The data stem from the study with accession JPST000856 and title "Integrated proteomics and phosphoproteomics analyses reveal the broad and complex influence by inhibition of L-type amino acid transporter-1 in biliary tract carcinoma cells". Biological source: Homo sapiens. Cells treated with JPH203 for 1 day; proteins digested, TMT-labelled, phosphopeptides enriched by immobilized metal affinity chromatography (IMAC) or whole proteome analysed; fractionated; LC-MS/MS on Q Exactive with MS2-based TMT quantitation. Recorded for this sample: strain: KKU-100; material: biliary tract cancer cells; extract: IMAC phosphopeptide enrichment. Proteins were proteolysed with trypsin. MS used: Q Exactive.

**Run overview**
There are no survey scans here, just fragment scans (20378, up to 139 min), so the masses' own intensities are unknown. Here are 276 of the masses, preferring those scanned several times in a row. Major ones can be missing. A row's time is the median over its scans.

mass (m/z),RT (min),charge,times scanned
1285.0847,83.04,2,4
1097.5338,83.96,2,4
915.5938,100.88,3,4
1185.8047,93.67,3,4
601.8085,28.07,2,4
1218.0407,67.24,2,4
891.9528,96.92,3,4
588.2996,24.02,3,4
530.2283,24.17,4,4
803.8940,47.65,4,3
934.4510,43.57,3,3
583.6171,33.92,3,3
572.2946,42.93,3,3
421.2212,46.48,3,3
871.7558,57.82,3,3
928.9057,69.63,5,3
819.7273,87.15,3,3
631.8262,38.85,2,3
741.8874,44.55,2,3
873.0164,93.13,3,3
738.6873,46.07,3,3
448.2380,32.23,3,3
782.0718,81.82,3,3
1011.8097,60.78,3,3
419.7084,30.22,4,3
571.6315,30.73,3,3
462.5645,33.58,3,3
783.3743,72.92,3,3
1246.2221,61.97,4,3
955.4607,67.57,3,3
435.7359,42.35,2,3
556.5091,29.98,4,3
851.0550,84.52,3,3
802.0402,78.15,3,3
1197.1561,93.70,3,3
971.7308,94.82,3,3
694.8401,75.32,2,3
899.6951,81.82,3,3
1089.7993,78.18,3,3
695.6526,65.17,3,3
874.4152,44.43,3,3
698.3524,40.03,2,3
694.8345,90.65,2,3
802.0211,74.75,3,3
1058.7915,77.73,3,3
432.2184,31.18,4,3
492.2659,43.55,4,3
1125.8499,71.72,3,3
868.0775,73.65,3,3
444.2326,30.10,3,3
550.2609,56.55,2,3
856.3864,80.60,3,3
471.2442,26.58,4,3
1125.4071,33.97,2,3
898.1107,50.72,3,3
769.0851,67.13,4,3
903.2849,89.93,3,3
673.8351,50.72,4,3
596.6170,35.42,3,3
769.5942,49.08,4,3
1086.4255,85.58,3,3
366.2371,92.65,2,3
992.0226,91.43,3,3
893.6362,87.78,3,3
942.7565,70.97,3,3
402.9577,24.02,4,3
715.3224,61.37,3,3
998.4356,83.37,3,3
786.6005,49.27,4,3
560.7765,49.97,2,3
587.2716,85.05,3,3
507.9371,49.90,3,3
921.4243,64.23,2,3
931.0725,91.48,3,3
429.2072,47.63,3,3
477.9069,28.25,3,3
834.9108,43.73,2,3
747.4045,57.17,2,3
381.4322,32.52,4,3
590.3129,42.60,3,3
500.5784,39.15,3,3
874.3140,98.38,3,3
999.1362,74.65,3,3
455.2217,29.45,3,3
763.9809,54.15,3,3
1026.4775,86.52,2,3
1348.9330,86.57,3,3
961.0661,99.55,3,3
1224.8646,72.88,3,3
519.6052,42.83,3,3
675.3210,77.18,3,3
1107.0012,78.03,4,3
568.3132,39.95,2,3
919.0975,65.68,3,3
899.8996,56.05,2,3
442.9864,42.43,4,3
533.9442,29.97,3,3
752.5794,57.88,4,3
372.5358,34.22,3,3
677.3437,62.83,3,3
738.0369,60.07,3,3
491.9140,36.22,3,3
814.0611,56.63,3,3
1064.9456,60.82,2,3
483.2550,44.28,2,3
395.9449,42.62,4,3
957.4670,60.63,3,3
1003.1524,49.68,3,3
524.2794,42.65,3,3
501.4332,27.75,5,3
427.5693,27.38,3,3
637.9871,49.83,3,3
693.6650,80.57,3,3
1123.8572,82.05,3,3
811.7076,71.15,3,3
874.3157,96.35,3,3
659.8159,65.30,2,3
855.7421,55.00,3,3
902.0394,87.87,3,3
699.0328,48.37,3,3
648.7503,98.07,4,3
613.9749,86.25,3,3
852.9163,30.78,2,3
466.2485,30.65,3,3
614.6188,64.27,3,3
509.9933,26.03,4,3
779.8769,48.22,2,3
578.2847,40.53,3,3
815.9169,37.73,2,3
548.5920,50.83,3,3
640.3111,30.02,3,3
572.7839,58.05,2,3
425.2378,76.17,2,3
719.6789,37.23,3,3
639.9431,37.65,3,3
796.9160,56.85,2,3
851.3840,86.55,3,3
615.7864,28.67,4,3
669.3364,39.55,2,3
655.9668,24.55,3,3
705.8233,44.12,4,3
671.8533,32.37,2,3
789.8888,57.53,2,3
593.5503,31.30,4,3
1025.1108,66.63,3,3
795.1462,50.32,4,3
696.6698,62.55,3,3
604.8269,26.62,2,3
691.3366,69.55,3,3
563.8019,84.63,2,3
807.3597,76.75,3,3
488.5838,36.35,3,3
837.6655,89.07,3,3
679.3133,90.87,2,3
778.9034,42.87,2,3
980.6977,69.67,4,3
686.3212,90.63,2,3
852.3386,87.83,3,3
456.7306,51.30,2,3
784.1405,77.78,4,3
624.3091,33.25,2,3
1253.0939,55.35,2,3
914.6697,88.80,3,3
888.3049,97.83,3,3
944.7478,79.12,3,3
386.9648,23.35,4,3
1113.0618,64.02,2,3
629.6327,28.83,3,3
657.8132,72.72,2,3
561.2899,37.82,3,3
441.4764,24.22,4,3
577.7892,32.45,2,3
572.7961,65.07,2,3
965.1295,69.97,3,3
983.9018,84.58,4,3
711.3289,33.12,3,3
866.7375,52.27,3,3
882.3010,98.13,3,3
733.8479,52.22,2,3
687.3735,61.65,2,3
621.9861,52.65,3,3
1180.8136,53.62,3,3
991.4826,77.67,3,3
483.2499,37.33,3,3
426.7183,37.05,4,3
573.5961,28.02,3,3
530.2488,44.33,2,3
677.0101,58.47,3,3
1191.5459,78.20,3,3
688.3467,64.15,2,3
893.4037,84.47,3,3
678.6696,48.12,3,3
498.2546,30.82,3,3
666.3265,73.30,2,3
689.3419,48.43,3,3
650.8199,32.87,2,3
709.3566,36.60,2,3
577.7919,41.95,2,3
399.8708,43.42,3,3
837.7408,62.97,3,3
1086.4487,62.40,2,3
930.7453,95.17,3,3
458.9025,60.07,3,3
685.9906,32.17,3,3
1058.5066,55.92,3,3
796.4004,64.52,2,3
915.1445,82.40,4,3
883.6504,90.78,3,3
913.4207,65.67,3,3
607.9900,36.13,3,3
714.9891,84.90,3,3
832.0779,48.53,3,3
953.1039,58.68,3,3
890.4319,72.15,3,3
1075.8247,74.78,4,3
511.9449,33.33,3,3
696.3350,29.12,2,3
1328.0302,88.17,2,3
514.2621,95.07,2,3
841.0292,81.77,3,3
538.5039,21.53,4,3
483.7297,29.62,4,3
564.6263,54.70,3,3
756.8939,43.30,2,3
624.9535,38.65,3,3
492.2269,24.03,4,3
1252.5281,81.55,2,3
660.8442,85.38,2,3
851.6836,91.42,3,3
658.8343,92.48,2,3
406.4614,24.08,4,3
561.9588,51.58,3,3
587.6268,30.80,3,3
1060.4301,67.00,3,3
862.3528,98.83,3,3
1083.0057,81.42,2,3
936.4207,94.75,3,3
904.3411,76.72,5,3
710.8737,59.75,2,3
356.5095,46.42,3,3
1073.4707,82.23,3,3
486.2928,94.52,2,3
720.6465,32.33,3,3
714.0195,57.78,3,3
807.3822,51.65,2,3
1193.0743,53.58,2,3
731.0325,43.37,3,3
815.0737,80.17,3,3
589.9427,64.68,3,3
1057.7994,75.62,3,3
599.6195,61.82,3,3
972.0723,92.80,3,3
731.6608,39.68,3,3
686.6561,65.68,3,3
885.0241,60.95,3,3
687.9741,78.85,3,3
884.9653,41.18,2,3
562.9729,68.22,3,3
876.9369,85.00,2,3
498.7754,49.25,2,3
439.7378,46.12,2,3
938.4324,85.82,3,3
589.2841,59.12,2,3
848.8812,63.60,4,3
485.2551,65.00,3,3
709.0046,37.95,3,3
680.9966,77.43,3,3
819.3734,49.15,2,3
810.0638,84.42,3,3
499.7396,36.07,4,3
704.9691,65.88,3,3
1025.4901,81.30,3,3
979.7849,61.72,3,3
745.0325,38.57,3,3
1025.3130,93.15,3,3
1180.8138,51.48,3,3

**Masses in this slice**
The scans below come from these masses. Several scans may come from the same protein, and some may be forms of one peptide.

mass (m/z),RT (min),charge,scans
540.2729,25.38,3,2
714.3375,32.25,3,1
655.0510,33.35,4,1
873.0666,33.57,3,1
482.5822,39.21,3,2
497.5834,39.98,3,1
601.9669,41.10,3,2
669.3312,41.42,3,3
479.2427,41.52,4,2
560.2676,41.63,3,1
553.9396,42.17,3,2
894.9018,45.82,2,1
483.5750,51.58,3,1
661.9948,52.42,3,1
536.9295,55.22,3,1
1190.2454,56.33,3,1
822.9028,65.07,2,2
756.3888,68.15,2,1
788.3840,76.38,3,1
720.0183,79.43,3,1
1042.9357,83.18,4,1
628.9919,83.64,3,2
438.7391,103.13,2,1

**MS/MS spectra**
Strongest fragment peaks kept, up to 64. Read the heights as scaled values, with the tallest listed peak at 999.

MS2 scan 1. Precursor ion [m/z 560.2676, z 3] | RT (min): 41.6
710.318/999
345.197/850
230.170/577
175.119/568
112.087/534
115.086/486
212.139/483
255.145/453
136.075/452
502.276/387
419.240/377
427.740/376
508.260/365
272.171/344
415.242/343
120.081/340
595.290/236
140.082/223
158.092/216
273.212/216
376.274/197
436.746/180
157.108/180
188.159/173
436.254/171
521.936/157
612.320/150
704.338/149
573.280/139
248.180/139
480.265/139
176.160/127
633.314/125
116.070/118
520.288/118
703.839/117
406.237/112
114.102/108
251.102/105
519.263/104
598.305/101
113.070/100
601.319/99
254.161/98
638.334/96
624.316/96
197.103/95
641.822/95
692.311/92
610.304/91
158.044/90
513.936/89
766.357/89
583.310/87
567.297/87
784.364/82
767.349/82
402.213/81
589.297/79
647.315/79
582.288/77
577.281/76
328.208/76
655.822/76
First choice: [TMT6plex]-DYSDGRRT[Phospho]FPR (0.99)
Protein: Mitogen-activated protein kinase kinase kinase 3 (MAP3K3, Q99759)
Fragment ions: y1 at 175.12, y2 at 272.17, y3 at 419.24, b1 at 345.20, b2 at 508.26, b3 at 595.29, b4 at 710.32, y1-H2O at 157.11, y1-NH3 at 158.09, y2-H2O at 254.16, y2-NH3 at 255.15, y3-NH3 at 402.21, y4-H3PO4 at 502.28, y7-H3PO4^2+ at 436.25, b3-H2O at 577.28, b4-H2O at 692.31, a2 at 480.27, a3 at 567.30, YS internal at 251.10, immonium R-NH3 at 112.09, immonium F at 120.08, immonium Y at 136.08, tag ion at 230.17

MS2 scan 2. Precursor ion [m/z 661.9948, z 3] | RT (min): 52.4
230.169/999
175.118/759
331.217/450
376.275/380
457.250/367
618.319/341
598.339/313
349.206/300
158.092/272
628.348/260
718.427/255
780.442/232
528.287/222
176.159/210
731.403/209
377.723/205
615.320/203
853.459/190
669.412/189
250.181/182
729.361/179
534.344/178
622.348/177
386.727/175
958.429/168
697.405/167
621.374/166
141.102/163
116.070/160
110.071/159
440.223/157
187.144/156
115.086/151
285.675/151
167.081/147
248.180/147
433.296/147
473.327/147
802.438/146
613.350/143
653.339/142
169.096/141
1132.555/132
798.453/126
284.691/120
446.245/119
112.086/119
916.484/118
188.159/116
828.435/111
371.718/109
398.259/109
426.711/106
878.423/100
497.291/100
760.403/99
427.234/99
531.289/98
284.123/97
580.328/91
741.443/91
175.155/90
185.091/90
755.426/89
First choice: [TMT6plex]-LRS[Phospho]ADSENALSVQER (0.98)
Protein: Mitogen-activated protein kinase kinase kinase 3 (MAP3K3, Q99759)
Fragment ions: y1 at 175.12, y4 at 531.29, y5 at 618.32, y6 at 731.40, y7 at 802.44, y8 at 916.48, y10 at 1132.56, b2^2+ at 250.18, b5^2+ at 426.71, y1-NH3 at 158.09, b3-H3PO4^2+ at 284.69, b5-H3PO4^2+ at 377.72, immonium R-NH3 at 112.09, tag ion at 230.17

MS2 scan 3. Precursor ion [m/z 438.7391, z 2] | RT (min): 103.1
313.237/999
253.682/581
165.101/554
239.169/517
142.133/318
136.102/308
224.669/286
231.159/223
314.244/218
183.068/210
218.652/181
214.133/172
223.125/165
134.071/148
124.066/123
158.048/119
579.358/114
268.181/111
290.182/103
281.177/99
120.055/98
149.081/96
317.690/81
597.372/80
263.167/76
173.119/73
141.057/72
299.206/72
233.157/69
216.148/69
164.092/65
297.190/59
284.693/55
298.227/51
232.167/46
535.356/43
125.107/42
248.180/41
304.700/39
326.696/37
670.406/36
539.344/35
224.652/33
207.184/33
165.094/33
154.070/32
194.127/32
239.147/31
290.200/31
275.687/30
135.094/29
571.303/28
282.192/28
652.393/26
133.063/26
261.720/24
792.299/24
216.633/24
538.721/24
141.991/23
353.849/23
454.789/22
First choice: none found

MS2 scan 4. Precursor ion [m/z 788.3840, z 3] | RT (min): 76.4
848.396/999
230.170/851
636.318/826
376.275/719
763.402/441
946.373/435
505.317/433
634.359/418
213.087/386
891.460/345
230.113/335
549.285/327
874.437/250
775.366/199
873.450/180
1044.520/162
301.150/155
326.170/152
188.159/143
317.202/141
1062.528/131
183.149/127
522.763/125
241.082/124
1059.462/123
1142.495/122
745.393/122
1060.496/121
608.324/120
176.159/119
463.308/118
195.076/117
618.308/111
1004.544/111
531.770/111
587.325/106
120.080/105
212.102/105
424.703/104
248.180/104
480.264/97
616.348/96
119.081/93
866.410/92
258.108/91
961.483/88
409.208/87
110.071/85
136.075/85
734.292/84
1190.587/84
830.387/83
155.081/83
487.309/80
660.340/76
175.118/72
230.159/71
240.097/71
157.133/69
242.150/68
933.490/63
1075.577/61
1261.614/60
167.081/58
First choice: [TMT6plex]-SYS[Phospho]SPDITQAIQEEEK[TMT6plex] (0.65); else [TMT6plex]-SYSS[Phospho]PDITQAIQEEEK[TMT6plex] (0.35)
Protein: Ubiquitin carboxyl-terminal hydrolase 8 (USP8, P40818)
Fragment ions (top candidate): y1 at 376.28, y2 at 505.32, y3 at 634.36, y4 at 763.40, y5 at 891.46, y6 at 1004.54, y7 at 1075.58, b1 at 317.20, b2 at 480.26, b4 at 734.29, b6 at 946.37, b7 at 1059.46, y2-H2O at 487.31, y3-H2O at 616.35, y4-H2O at 745.39, y5-H2O at 873.45, y5-NH3 at 874.44, b3-H3PO4 at 549.29, b4-H3PO4 at 636.32, b6-H3PO4 at 848.40, b7-H3PO4 at 961.48, b8-H3PO4 at 1062.53, b8-H2O at 1142.50, b9-H3PO4 at 1190.59, b10-H3PO4 at 1261.61, TQ-H2O internal at 212.10, PD internal at 213.09, TQ internal at 230.11, QE-H2O internal at 240.10, IQ internal at 242.15, QE internal at 258.11, TQA internal at 301.15, PDI internal at 326.17, immonium Y at 136.08, tag ion at 230.17

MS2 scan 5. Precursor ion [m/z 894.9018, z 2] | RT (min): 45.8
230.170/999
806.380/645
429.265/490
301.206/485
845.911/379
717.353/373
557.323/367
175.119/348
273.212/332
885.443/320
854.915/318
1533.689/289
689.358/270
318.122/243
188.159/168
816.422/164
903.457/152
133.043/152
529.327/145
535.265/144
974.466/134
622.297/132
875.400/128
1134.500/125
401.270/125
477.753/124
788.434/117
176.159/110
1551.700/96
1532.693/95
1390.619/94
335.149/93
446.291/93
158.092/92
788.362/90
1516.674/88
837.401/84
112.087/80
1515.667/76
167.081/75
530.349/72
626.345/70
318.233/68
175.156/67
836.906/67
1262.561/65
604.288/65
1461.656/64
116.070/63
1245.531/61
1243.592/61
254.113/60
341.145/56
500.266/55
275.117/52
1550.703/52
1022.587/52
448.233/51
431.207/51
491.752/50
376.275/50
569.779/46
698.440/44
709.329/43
First choice: [TMT6plex]-AQQC[Carbamidomethyl]VS[Phospho]PSSSLC[Carbamidomethyl]R (0.95)
Protein: Zinc finger protein 507 (ZNF507, Q8TCN5)
Fragment ions: y1 at 175.12, y2 at 335.15, y3 at 448.23, y4 at 535.27, y5 at 622.30, y6 at 709.33, y7 at 806.38, b1 at 301.21, b2 at 429.27, b3 at 557.32, b4 at 717.35, b5 at 816.42, y1-NH3 at 158.09, y2-NH3 at 318.12, y3-NH3 at 431.21, y5-H2O at 604.29, y8-H3PO4 at 875.40, y9-H3PO4 at 974.47, y10-H3PO4 at 1134.50, y11-H3PO4 at 1262.56, y12-H3PO4 at 1390.62, b6-H3PO4 at 885.44, b10-H3PO4 at 1243.59, a1 at 273.21, a2 at 401.27, a3 at 529.33, a4 at 689.36, parent-H3PO4^2+ at 845.91, immonium R-NH3 at 112.09, immonium C(cam) at 133.04, tag ion at 230.17

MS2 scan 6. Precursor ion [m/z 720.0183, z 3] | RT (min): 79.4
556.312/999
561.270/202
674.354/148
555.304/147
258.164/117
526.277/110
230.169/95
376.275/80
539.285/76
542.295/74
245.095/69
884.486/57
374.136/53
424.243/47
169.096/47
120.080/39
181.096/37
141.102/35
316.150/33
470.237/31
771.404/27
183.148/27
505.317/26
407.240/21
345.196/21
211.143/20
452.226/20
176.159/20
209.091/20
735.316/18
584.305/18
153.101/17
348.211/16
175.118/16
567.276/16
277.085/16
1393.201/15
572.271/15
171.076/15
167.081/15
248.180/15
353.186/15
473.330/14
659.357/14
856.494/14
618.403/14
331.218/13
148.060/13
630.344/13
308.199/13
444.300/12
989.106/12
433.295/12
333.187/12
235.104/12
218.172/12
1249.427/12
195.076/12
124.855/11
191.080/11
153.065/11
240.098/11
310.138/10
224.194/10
First choice: [TMT6plex]-DTDIPLLNTQEPM[Oxidation]EPAE (0.90)
Protein: CUB domain-containing protein 1 (CDCP1, Q9H5V8)
Fragment ions: y1 at 148.06, y3 at 316.15, b1 at 345.20, b3 at 561.27, b4 at 674.35, b5 at 771.40, b6 at 884.49, a6 at 856.49, tag ion at 230.17

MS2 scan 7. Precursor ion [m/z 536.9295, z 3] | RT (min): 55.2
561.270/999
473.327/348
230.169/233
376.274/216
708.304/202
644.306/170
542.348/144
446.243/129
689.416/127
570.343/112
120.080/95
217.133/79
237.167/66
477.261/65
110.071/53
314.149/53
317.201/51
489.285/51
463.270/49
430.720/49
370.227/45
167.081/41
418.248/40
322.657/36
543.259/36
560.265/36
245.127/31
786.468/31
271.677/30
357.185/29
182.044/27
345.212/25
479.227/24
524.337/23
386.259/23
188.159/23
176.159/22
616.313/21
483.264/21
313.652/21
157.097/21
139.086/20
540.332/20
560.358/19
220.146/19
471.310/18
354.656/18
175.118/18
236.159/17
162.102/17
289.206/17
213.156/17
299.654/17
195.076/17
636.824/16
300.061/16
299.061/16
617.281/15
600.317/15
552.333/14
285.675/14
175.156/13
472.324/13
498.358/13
First choice: [TMT6plex]-IQTS[Phospho]ETS[Phospho]PK[TMT6plex] (0.35); else [TMT6plex]-IQT[Phospho]SETS[Phospho]PK[TMT6plex] (0.20); else [TMT6plex]-IQTSET[Phospho]S[Phospho]PK[TMT6plex] (0.20); else [TMT6plex]-IQTS[Phospho]ET[Phospho]SPK[TMT6plex] (0.05)
Protein: Myelin transcription factor 1 (MYT1, Q01538)
Fragment ions (top candidate): y1 at 376.27, y2 at 473.33, y2^2+ at 237.17, b2 at 471.31, y3-H3PO4 at 542.35, y3-H3PO4^2+ at 271.68, tag ion at 230.17

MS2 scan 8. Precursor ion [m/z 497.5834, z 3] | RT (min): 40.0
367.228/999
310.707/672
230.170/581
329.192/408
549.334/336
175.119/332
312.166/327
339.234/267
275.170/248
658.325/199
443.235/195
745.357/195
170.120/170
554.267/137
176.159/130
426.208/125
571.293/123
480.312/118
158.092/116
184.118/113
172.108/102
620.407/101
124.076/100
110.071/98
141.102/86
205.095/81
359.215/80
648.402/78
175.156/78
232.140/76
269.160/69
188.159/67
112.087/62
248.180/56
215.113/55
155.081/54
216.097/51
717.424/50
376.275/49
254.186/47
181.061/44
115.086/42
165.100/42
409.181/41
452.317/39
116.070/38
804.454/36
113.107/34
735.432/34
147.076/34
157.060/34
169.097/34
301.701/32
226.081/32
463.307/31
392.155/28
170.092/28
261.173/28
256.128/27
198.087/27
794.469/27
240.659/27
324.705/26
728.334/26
First choice: [TMT6plex]-HLS[Phospho]VSSQNPGR (0.99)
Protein: Mitogen-activated protein kinase kinase kinase 3 (MAP3K3, Q99759)
Fragment ions: y1 at 175.12, y2 at 232.14, y3 at 329.19, y3^2+ at 165.10, y4 at 443.24, y5 at 571.29, y6 at 658.33, y7 at 745.36, b1 at 367.23, b1^2+ at 184.12, b2 at 480.31, b2^2+ at 240.66, y1-NH3 at 158.09, y2-NH3 at 215.11, y3-NH3 at 312.17, y4-NH3 at 426.21, y5-NH3 at 554.27, y7-NH3 at 728.33, b3-H3PO4 at 549.33, b3-H3PO4^2+ at 275.17, b4-H3PO4 at 648.40, b4-H3PO4^2+ at 324.71, b5-H3PO4 at 735.43, a1 at 339.23, a2 at 452.32, PG internal at 155.08, SQ-H2O internal at 198.09, SQ internal at 216.10, immonium H at 110.07, immonium R-NH3 at 112.09, tag ion at 230.17

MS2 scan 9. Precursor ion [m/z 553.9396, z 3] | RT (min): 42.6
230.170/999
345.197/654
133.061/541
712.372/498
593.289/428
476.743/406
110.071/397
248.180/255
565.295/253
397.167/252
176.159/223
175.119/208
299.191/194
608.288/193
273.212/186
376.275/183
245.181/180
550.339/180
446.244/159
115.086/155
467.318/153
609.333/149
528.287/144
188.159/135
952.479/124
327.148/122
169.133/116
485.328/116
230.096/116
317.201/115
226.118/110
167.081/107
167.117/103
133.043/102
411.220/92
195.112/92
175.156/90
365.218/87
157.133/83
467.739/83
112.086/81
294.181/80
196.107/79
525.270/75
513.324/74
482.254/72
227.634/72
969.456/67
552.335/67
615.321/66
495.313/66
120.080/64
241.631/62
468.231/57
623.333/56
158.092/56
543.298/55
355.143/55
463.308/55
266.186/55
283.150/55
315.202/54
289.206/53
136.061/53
First choice: [TMT6plex]-S[Phospho]PVPPC[Carbamidomethyl]PSPQQR isolated at M+1 (0.99)
Protein: TANK-binding kinase 1-binding protein 1 (TBKBP1, A7MCY6)
Fragment ions: y1 at 175.12, y4 at 528.29, y5 at 615.32, y6 at 712.37, y8 at 969.46, b1 at 397.17, b3 at 593.29, y1-NH3 at 158.09, b3-H3PO4 at 495.31, a3 at 565.30, immonium R-NH3 at 112.09, immonium C(cam) at 133.04, tag ion at 230.17

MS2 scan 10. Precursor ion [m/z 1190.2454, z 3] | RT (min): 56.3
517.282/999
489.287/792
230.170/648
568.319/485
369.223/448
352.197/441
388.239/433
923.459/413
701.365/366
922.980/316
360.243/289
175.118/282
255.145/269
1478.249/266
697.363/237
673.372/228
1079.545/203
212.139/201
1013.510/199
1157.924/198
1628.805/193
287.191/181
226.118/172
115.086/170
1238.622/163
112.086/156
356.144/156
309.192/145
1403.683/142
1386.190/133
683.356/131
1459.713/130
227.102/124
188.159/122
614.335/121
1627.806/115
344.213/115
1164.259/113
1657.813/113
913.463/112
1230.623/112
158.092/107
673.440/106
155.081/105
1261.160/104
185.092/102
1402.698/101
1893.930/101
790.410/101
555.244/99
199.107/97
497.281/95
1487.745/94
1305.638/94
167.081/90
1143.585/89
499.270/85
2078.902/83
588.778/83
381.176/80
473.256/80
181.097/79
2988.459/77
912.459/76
First choice: [TMT6plex]-GTEPSPGGTPQPS[Phospho]RPVSPAGPPEGVPEEAQPPR (0.65); else [TMT6plex]-GTEPSPGGTPQPSRPVS[Phospho]PAGPPEGVPEEAQPPR (0.30)
Protein: B-cell CLL/lymphoma 7 protein family member C (BCL7C, Q8WUZ0)
Fragment ions (top candidate): y1 at 175.12, y3 at 369.22, y4 at 497.28, y5 at 568.32, y6 at 697.36, y8 at 923.46, y10 at 1079.55, y12 at 1305.64, y13 at 1402.70, y14 at 1459.71, y16 at 1627.81, b1 at 287.19, b2 at 388.24, b3 at 517.28, b4 at 614.34, b5 at 701.37, b8 at 912.46, b9 at 1013.51, b11 at 1238.62, y1-NH3 at 158.09, y2-NH3 at 255.15, y3-NH3 at 352.20, y19-NH3 at 1893.93, b3-H2O at 499.27, b5-H2O at 683.36, b29-H3PO4^2+ at 1487.75, a2 at 360.24, a3 at 489.29, a5 at 673.37, PG internal at 155.08, PS-H2O internal at 167.08, TP-H2O internal at 181.10, PS internal at 185.09, TP internal at 199.11, PQ internal at 226.12, EP internal at 227.10, PEE internal at 356.14, GPPE internal at 381.18, PEEAQ internal at 555.24, immonium R-NH3 at 112.09, tag ion at 230.17, y16 iso1 at 1628.81

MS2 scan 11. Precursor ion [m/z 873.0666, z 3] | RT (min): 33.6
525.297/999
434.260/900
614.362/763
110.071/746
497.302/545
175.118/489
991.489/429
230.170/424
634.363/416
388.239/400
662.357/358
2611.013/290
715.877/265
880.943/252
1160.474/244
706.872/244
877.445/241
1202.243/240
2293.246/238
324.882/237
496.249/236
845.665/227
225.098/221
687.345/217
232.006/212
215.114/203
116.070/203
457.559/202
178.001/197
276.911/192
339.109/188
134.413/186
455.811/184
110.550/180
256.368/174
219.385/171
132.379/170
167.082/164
First choice: [TMT6plex]-GTHHSQNPS[Phospho]PGSSS[Phospho]PRPSVVGR (0.45); else [TMT6plex]-GTHHSQNPSPGS[Phospho]SS[Phospho]PRPSVVGR (0.20); else [TMT6plex]-GTHHSQNPSPGSS[Phospho]S[Phospho]PRPSVVGR (0.20)
Protein: Rotatin (RTTN, Q86VV8)
Fragment ions (top candidate): y1 at 175.12, y6 at 614.36, y8^2+ at 434.26, b2 at 388.24, b3 at 525.30, b4 at 662.36, b6 at 877.45, b7 at 991.49, b7^2+ at 496.25, y2-NH3 at 215.11, a3 at 497.30, a4 at 634.36, HS internal at 225.10, immonium H at 110.07, tag ion at 230.17

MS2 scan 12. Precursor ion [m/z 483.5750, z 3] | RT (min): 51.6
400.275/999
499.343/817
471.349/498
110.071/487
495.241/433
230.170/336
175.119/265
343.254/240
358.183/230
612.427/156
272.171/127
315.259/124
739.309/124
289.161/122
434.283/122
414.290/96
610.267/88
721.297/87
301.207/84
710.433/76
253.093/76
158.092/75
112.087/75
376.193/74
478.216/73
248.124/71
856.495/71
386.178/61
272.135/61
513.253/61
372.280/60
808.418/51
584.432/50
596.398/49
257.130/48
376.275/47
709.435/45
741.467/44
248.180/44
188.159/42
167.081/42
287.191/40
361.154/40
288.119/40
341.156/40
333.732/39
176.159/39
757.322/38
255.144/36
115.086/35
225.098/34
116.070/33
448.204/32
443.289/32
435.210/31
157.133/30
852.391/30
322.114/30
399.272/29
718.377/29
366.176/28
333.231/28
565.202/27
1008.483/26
First choice: [TMT6plex]-LGVIEDHS[Phospho]NR (0.99)
Protein: Endoplasmin (HSP90B1, P14625) (or a close relative)
Fragment ions: y1 at 175.12, y2 at 289.16, b1 at 343.25, b2 at 400.28, b3 at 499.34, b4 at 612.43, b5 at 741.47, b6 at 856.50, y1-NH3 at 158.09, y2-NH3 at 272.14, y3-H3PO4 at 358.18, y4-H3PO4 at 495.24, y4-H3PO4^2+ at 248.12, y5-H3PO4 at 610.27, y6-H3PO4 at 739.31, y7-H3PO4 at 852.39, y9-H3PO4 at 1008.48, a1 at 315.26, a2 at 372.28, a3 at 471.35, a4 at 584.43, DH-CO internal at 225.10, DH internal at 253.09, immonium H at 110.07, immonium R-NH3 at 112.09, tag ion at 230.17

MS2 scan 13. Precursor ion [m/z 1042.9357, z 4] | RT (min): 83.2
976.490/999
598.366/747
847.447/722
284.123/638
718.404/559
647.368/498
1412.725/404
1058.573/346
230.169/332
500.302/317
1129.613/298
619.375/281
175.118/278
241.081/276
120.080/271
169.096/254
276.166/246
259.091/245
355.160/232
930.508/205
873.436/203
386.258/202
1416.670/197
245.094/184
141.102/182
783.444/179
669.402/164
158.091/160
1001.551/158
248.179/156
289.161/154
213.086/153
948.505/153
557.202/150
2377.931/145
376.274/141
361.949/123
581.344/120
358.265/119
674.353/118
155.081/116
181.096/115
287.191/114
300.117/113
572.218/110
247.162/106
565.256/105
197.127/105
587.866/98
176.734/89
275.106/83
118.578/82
First choice: [TMT6plex]-GVNFAEEPM[Oxidation]QS[Phospho]DS[Phospho]EDGEEEEAAPADAGAFNAPVINR (0.90)
Protein: cAMP-dependent protein kinase type II-beta regulatory subunit (PRKAR2B, P31323)
Fragment ions: y1 at 175.12, y2 at 289.16, y5 at 598.37, y6 at 669.40, y7 at 783.44, y8 at 930.51, y9 at 1001.55, y10 at 1058.57, y11 at 1129.61, y14 at 1412.73, b1 at 287.19, b2 at 386.26, b3 at 500.30, b4 at 647.37, b5 at 718.40, b6 at 847.45, b7 at 976.49, y1-NH3 at 158.09, y5-NH3 at 581.34, a2 at 358.27, a4 at 619.38, AP-CO internal at 141.10, AP internal at 169.10, PV internal at 197.13, EE-H2O internal at 241.08, PM[Oxidation] internal at 245.09, EE internal at 259.09, PAD internal at 284.12, APAD internal at 355.16, immonium F at 120.08, tag ion at 230.17

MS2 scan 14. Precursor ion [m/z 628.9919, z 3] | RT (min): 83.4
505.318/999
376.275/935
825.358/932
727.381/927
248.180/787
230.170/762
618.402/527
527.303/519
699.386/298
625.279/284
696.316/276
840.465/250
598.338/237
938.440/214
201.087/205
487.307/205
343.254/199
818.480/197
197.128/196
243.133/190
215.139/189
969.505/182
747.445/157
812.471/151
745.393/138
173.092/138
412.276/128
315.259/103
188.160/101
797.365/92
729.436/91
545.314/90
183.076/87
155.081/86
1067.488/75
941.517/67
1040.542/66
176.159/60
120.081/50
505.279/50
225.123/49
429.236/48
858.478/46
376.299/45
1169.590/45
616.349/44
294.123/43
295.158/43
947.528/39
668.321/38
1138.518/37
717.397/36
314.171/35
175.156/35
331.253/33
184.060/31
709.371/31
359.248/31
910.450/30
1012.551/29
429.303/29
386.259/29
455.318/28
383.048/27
First choice: [TMT6plex]-IS[Phospho]DAELEAELEK[TMT6plex] (0.99)
Protein: Charged multivesicular body protein 7 (CHMP7, Q8WUX9)
Fragment ions: y1 at 376.28, y2 at 505.32, y3 at 618.40, y4 at 747.45, y5 at 818.48, y6 at 947.53, b1 at 343.25, b3 at 625.28, b4 at 696.32, b5 at 825.36, b6 at 938.44, b7 at 1067.49, b8 at 1138.52, y1-NH3 at 359.25, y2-H2O at 487.31, y4-H2O at 729.44, b2-H3PO4 at 412.28, b3-H3PO4 at 527.30, b4-H3PO4 at 598.34, b5-H3PO4 at 727.38, b6-H3PO4 at 840.47, b7-H3PO4 at 969.51, b8-H3PO4 at 1040.54, b9-H3PO4 at 1169.59, a1 at 315.26, a4 at 668.32, a5 at 797.37, a6 at 910.45, AE-CO internal at 173.09, AE-H2O internal at 183.08, AE internal at 201.09, EL-CO internal at 215.14, EL-H2O internal at 225.12, EL internal at 243.13, AEL internal at 314.17, tag ion at 230.17

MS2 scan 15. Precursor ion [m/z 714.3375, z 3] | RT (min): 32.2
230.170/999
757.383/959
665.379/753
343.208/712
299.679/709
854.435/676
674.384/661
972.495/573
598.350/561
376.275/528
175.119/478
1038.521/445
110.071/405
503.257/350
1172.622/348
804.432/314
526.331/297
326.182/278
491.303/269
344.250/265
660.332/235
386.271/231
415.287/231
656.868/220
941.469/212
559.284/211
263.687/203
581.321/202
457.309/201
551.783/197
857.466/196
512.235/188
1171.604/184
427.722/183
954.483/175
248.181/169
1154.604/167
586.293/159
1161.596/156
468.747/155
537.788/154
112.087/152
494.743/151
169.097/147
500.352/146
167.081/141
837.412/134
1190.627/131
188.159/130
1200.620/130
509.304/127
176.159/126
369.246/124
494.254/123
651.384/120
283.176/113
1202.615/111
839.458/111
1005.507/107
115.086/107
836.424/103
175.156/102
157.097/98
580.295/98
First choice: [TMT6plex]-RPDHSGGS[Phospho]PSPPTSEPAR (0.95)
Protein: Smad nuclear-interacting protein 1 (SNIP1, Q8TAD8)
Fragment ions: y1 at 175.12, y3 at 343.21, y5 at 559.28, y6 at 660.33, y7 at 757.38, y8 at 854.44, y8^2+ at 427.72, y9 at 941.47, y10 at 1038.52, b1 at 386.27, b3 at 598.35, b3^2+ at 299.68, b7^2+ at 468.75, y3-NH3 at 326.18, y8-H2O at 836.42, y8-NH3 at 837.41, b3-NH3 at 581.32, b5-H2O at 804.43, b8-H3PO4 at 1005.51, b8-H3PO4^2+ at 503.26, b9-H3PO4^2+ at 551.78, PA internal at 169.10, PPTSE internal at 512.24, immonium H at 110.07, immonium R-NH3 at 112.09, tag ion at 230.17

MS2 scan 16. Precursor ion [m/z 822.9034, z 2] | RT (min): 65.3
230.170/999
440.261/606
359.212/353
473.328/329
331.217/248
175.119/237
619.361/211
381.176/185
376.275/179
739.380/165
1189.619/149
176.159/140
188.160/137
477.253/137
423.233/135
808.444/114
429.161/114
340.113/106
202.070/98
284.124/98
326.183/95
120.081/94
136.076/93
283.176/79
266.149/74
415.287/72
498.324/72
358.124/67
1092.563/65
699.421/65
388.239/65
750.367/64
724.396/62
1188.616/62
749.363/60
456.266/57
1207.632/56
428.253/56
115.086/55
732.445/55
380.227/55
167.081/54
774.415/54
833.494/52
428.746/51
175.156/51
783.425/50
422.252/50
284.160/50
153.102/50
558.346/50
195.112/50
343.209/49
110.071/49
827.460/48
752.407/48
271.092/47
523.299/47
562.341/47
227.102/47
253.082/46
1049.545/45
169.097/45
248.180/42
First choice: [TMT6plex]-EPPADVWT[Phospho]PPAR (0.99)
Protein: E3 ubiquitin/ISG15 ligase TRIM25 (TRIM25, Q14258)
Fragment ions: y1 at 175.12, y3 at 343.21, y4 at 440.26, b1 at 359.21, b2 at 456.27, b5 at 739.38, y3-NH3 at 326.18, y4-H2O at 422.25, y4-NH3 at 423.23, y5-H3PO4 at 523.30, y7-H3PO4 at 808.44, y11-H3PO4 at 1188.62, a1 at 331.22, PPA internal at 266.15, PAD internal at 284.12, PPAD internal at 381.18, tag ion at 230.17

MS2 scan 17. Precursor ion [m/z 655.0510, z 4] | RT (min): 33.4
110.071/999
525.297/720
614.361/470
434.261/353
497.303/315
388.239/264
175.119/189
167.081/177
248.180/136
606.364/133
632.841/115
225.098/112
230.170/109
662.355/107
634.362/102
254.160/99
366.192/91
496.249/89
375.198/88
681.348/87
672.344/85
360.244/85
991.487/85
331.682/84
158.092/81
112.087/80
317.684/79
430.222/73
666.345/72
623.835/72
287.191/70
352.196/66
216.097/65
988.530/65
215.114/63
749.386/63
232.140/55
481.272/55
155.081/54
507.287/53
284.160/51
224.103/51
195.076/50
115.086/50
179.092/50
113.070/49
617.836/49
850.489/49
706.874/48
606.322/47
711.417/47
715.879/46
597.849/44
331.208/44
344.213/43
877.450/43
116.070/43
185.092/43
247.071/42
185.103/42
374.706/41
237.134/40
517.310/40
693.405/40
First choice: [TMT6plex]-GTHHSQNPS[Phospho]PGSSS[Phospho]PRPSVVGR (0.85)
Protein: Rotatin (RTTN, Q86VV8)
Fragment ions: y1 at 175.12, y2 at 232.14, y3 at 331.21, y5 at 517.31, y6 at 614.36, y8^2+ at 434.26, b1 at 287.19, b2 at 388.24, b3 at 525.30, b4 at 662.36, b4^2+ at 331.68, b5 at 749.39, b5^2+ at 375.20, b6 at 877.45, b7 at 991.49, b7^2+ at 496.25, y1-NH3 at 158.09, y2-NH3 at 215.11, y8-NH3 at 850.49, y13-H3PO4^2+ at 632.84, b3-H2O at 507.29, b5-H2O^2+ at 366.19, b6-H2O^2+ at 430.22, a2 at 360.24, a3 at 497.30, a4 at 634.36, PG internal at 155.08, PS-H2O internal at 167.08, PS internal at 185.09, SQ internal at 216.10, HS internal at 225.10, PR internal at 254.16, PSV internal at 284.16, immonium H at 110.07, immonium R-NH3 at 112.09, tag ion at 230.17

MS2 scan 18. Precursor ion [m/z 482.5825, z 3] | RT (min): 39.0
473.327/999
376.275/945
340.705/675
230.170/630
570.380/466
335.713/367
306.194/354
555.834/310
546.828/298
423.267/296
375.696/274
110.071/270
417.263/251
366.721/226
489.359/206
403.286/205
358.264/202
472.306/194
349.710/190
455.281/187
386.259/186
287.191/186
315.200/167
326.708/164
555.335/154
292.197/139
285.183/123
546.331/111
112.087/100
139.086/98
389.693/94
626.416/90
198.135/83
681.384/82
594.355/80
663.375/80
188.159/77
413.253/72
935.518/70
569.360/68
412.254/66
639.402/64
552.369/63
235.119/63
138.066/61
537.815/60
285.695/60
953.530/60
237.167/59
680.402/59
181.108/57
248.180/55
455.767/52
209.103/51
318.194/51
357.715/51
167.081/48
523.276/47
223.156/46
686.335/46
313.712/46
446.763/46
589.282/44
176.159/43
First choice: [TMT6plex]-GVS[Phospho]RS[Phospho]PPK[TMT6plex] (0.99)
Protein: Smad nuclear-interacting protein 1 (SNIP1, Q8TAD8)
Fragment ions: y1 at 376.28, y2 at 473.33, y2^2+ at 237.17, y3 at 570.38, y3^2+ at 285.70, b1 at 287.19, b2 at 386.26, y3-H2O at 552.37, y4-H3PO4 at 639.40, b3-H3PO4 at 455.28, b4-H3PO4^2+ at 306.19, b5-H3PO4^2+ at 389.69, a2 at 358.26, immonium R-NH3 at 112.09, tag ion at 230.17

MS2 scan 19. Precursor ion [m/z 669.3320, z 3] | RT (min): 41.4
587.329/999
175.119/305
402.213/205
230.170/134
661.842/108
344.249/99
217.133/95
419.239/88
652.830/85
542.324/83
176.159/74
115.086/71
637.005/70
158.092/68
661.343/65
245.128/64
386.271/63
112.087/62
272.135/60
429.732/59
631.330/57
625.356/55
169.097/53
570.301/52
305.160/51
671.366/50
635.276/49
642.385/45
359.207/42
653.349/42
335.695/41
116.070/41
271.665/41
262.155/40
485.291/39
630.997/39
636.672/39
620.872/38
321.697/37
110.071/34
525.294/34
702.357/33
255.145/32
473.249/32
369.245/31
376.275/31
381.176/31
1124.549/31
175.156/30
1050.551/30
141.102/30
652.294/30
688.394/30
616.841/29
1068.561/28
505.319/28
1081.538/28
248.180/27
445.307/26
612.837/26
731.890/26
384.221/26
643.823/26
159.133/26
First choice: [TMT6plex]-RSS[Phospho]QPPADRDPAPFR (0.65); else [TMT6plex]-RS[Phospho]SQPPADRDPAPFR (0.35)
Protein: Cleavage and polyadenylation specificity factor subunit 1 (CPSF1, Q10570)
Fragment ions (top candidate): y1 at 175.12, y3 at 419.24, y5 at 587.33, y6 at 702.36, y7^2+ at 429.73, b1 at 386.27, y1-NH3 at 158.09, y2-NH3 at 305.16, y3-NH3 at 402.21, y4-NH3 at 473.25, y5-NH3 at 570.30, y10-NH3 at 1124.55, b3-H3PO4 at 542.32, b3-H3PO4^2+ at 271.67, b4-H3PO4^2+ at 335.70, b5-H3PO4^2+ at 384.22, b8-H3PO4 at 1050.55, b10-H3PO4^2+ at 661.34, a2 at 445.31, parent-H3PO4^3+ at 636.67, PA-CO internal at 141.10, PA internal at 169.10, PF-CO internal at 217.13, PF internal at 245.13, DR internal at 272.14, PPAD internal at 381.18, immonium R-NH3 at 112.09, tag ion at 230.17, parent-H3PO4^3+ iso1 at 637.01

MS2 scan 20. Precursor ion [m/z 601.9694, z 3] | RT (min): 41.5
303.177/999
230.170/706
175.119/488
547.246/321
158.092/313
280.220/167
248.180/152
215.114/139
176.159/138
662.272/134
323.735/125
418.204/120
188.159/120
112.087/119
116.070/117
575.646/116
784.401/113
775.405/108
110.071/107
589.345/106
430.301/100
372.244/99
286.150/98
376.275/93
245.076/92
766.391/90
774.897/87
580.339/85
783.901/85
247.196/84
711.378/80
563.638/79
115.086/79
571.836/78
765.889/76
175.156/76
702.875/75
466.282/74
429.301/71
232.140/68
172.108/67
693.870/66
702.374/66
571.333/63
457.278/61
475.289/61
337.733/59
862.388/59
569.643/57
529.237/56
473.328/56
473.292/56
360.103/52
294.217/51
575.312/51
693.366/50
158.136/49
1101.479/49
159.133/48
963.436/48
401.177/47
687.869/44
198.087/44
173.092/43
First choice: [TMT6plex]-K[TMT6plex]SS[Phospho]TSIDEDAGR (0.95)
Protein: Protein piccolo (PCLO, Q9Y6V0)
Fragment ions: y1 at 175.12, y2 at 232.14, y3 at 303.18, y4 at 418.20, y5 at 547.25, y6 at 662.27, y8 at 862.39, y9 at 963.44, b1^2+ at 294.22, b2^2+ at 337.73, y1-NH3 at 158.09, y2-NH3 at 215.11, y3-NH3 at 286.15, y4-NH3 at 401.18, y5-H2O at 529.24, b3-H3PO4^2+ at 372.24, b5-H3PO4^2+ at 466.28, b7-H3PO4^2+ at 580.34, b9-H3PO4^2+ at 702.37, DE internal at 245.08, DED internal at 360.10, immonium R-NH3 at 112.09, tag ion at 230.17, b9-H3PO4^2+ iso1 at 702.88

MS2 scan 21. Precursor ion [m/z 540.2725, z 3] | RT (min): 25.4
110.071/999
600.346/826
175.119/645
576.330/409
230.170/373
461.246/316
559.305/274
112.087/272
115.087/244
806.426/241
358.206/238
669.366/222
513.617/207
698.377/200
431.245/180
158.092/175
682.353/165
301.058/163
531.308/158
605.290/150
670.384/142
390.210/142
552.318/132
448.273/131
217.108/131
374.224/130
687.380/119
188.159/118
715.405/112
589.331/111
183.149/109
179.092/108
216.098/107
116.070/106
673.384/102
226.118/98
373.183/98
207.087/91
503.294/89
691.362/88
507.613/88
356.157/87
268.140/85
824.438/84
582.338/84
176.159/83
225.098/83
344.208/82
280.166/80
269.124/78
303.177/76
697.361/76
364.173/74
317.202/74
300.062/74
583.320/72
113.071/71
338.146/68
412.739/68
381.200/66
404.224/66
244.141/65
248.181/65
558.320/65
First choice: [TMT6plex]-SGGQRHS[Phospho]PLSQR (0.99)
Protein: TANK-binding kinase 1-binding protein 1 (TBKBP1, A7MCY6)
Fragment ions: y1 at 175.12, y2 at 303.18, y3 at 390.21, y4 at 503.29, y5 at 600.35, b1 at 317.20, b2 at 374.22, b3 at 431.25, b4 at 559.31, b5 at 715.41, b5^2+ at 358.21, y1-NH3 at 158.09, y3-NH3 at 373.18, y5-H2O at 582.34, y5-NH3 at 583.32, y6-H3PO4 at 669.37, y7-H3PO4 at 806.43, b5-NH3 at 698.38, b7-H3PO4^2+ at 461.25, a4 at 531.31, parent-H3PO4^3+ at 507.61, SQ internal at 216.10, immonium H at 110.07, immonium R-NH3 at 112.09, tag ion at 230.17

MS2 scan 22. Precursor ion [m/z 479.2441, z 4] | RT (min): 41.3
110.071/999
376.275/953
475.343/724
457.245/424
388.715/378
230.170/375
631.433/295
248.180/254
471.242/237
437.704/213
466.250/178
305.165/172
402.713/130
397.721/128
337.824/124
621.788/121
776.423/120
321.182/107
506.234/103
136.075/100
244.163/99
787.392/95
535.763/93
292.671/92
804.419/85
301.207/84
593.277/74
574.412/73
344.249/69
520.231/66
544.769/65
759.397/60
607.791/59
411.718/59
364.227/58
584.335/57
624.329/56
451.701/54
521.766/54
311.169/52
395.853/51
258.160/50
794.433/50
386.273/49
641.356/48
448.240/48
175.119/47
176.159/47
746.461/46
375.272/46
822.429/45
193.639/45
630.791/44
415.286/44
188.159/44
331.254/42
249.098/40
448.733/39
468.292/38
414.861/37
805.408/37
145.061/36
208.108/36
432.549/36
First choice: [TMT6plex]-RES[Phospho]GYHENGVVK[TMT6plex] isolated at M+1 (0.90)
Protein: Translocating chain-associated membrane protein 2 (TRAM2, Q15035)
Fragment ions: y1 at 376.28, y2 at 475.34, y3 at 574.41, y4 at 631.43, b1 at 386.27, b1^2+ at 193.64, b2^2+ at 258.16, b5^2+ at 451.70, b6^2+ at 520.23, b3-H3PO4 at 584.34, b3-H3PO4^2+ at 292.67, b4-H3PO4 at 641.36, b4-H3PO4^2+ at 321.18, b5-H3PO4 at 804.42, b5-H3PO4^2+ at 402.71, b6-H3PO4^2+ at 471.24, b7-H3PO4^2+ at 535.76, immonium H at 110.07, immonium Y at 136.08, tag ion at 230.17

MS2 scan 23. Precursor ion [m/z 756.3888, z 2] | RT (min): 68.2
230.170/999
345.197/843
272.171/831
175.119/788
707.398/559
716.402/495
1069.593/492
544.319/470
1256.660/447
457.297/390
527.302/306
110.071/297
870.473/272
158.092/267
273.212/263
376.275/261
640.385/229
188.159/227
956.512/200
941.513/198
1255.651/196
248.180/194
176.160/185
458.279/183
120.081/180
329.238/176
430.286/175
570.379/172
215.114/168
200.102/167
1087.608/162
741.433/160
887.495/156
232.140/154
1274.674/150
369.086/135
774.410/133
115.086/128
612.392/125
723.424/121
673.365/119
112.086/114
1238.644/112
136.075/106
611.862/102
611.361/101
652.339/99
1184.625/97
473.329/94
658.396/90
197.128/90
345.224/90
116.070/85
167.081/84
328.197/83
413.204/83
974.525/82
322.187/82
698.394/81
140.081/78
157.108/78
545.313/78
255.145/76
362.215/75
First choice: [TMT6plex]-DLS[Phospho]LTEAQIGR (0.90); else [TMT6plex]-DLSLT[Phospho]EAQIGR (0.10)
Protein: Zinc finger protein 507 (ZNF507, Q8TCN5)
Fragment ions (top candidate): y1 at 175.12, y2 at 232.14, y3 at 345.22, y5 at 544.32, y6 at 673.37, y7 at 774.41, y8 at 887.50, b1 at 345.20, b2 at 458.28, y1-H2O at 157.11, y1-NH3 at 158.09, y2-NH3 at 215.11, y3-NH3 at 328.20, y9-H3PO4 at 956.51, b3-H3PO4 at 527.30, b4-H3PO4 at 640.39, b5-H3PO4 at 741.43, b6-H3PO4 at 870.47, b7-H3PO4 at 941.51, a2 at 430.29, parent-H3PO4^2+ at 707.40, AQ internal at 200.10, immonium R-NH3 at 112.09, tag ion at 230.17

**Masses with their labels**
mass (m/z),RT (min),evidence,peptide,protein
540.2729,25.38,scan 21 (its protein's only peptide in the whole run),[TMT6plex]-SGGQRHS[Phospho]PLSQR,TBKBP1 (rests on one peptide)
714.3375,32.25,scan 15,[TMT6plex]-RPDHSGGS[Phospho]PSPPTSEPAR,SNIP1
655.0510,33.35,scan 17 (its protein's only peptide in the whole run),[TMT6plex]-GTHHSQNPS[Phospho]PGSSS[Phospho]PRPSVVGR,RTTN (rests on one peptide)
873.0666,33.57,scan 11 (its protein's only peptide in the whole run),[TMT6plex]-GTHHSQNPS[Phospho]PGSSS[Phospho]PRPSVVGR (site uncertain),RTTN (rests on one peptide)
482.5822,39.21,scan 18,[TMT6plex]-GVS[Phospho]RS[Phospho]PPK[TMT6plex],SNIP1
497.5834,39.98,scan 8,[TMT6plex]-HLS[Phospho]VSSQNPGR,MAP3K3
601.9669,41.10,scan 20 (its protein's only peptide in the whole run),[TMT6plex]-K[TMT6plex]SS[Phospho]TSIDEDAGR,PCLO (rests on one peptide)
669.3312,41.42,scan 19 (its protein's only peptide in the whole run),[TMT6plex]-RSS[Phospho]QPPADRDPAPFR (site uncertain),CPSF1 (rests on one peptide)
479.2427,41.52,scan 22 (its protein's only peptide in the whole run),[TMT6plex]-RES[Phospho]GYHENGVVK[TMT6plex] isolated at M+1,TRAM2 (rests on one peptide)
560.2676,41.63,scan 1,[TMT6plex]-DYSDGRRT[Phospho]FPR,MAP3K3
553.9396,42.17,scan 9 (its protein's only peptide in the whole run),[TMT6plex]-S[Phospho]PVPPC[Carbamidomethyl]PSPQQR isolated at M+1,TBKBP1 (rests on one peptide)
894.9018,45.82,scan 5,[TMT6plex]-AQQC[Carbamidomethyl]VS[Phospho]PSSSLC[Carbamidomethyl]R,ZNF507
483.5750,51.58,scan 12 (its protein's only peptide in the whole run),[TMT6plex]-LGVIEDHS[Phospho]NR,HSP90B1 (or a close relative) (rests on one peptide)
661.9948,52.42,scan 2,[TMT6plex]-LRS[Phospho]ADSENALSVQER,MAP3K3
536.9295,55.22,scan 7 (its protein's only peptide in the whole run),[TMT6plex]-IQTS[Phospho]ETS[Phospho]PK[TMT6plex] (site uncertain),MYT1 (rests on one peptide)
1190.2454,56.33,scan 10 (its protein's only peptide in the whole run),[TMT6plex]-GTEPSPGGTPQPS[Phospho]RPVSPAGPPEGVPEEAQPPR (site uncertain),BCL7C (rests on one peptide)
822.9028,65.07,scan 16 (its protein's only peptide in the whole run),[TMT6plex]-EPPADVWT[Phospho]PPAR,TRIM25 (rests on one peptide)
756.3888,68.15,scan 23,[TMT6plex]-DLS[Phospho]LTEAQIGR (site uncertain),ZNF507
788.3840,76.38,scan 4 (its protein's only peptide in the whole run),[TMT6plex]-SYS[Phospho]SPDITQAIQEEEK[TMT6plex] (site uncertain),USP8 (rests on one peptide)
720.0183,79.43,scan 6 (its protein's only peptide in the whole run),[TMT6plex]-DTDIPLLNTQEPM[Oxidation]EPAE,CDCP1 (rests on one peptide)
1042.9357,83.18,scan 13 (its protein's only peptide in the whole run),[TMT6plex]-GVNFAEEPM[Oxidation]QS[Phospho]DS[Phospho]EDGEEEEAAPADAGAFNAPVINR,PRKAR2B (rests on one peptide)
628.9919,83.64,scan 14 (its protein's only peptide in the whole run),[TMT6plex]-IS[Phospho]DAELEAELEK[TMT6plex],CHMP7 (rests on one peptide)
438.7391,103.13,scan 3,unknown,-

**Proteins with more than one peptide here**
- Scans 1, 2 and 8: 3 peptides of Mitogen-activated protein kinase kinase kinase 3 (MAP3K3, Q99759). These scans cover residues 164-174, 287-297 and 335-349 of its 626 residues.
- Scans 5 and 23: 2 peptides of Zinc finger protein 507 (ZNF507, Q8TCN5). These scans cover residues 190-202 and 425-435 of its 953 residues.
- Scans 9 and 21: 2 peptides of TANK-binding kinase 1-binding protein 1 (TBKBP1, A7MCY6). These scans cover residues 329-340 and 372-383 of its 615 residues.
- Scans 15 and 18: 2 peptides of Smad nuclear-interacting protein 1 (SNIP1, Q8TAD8). These scans cover residues 45-62 and 72-79 of its 396 residues.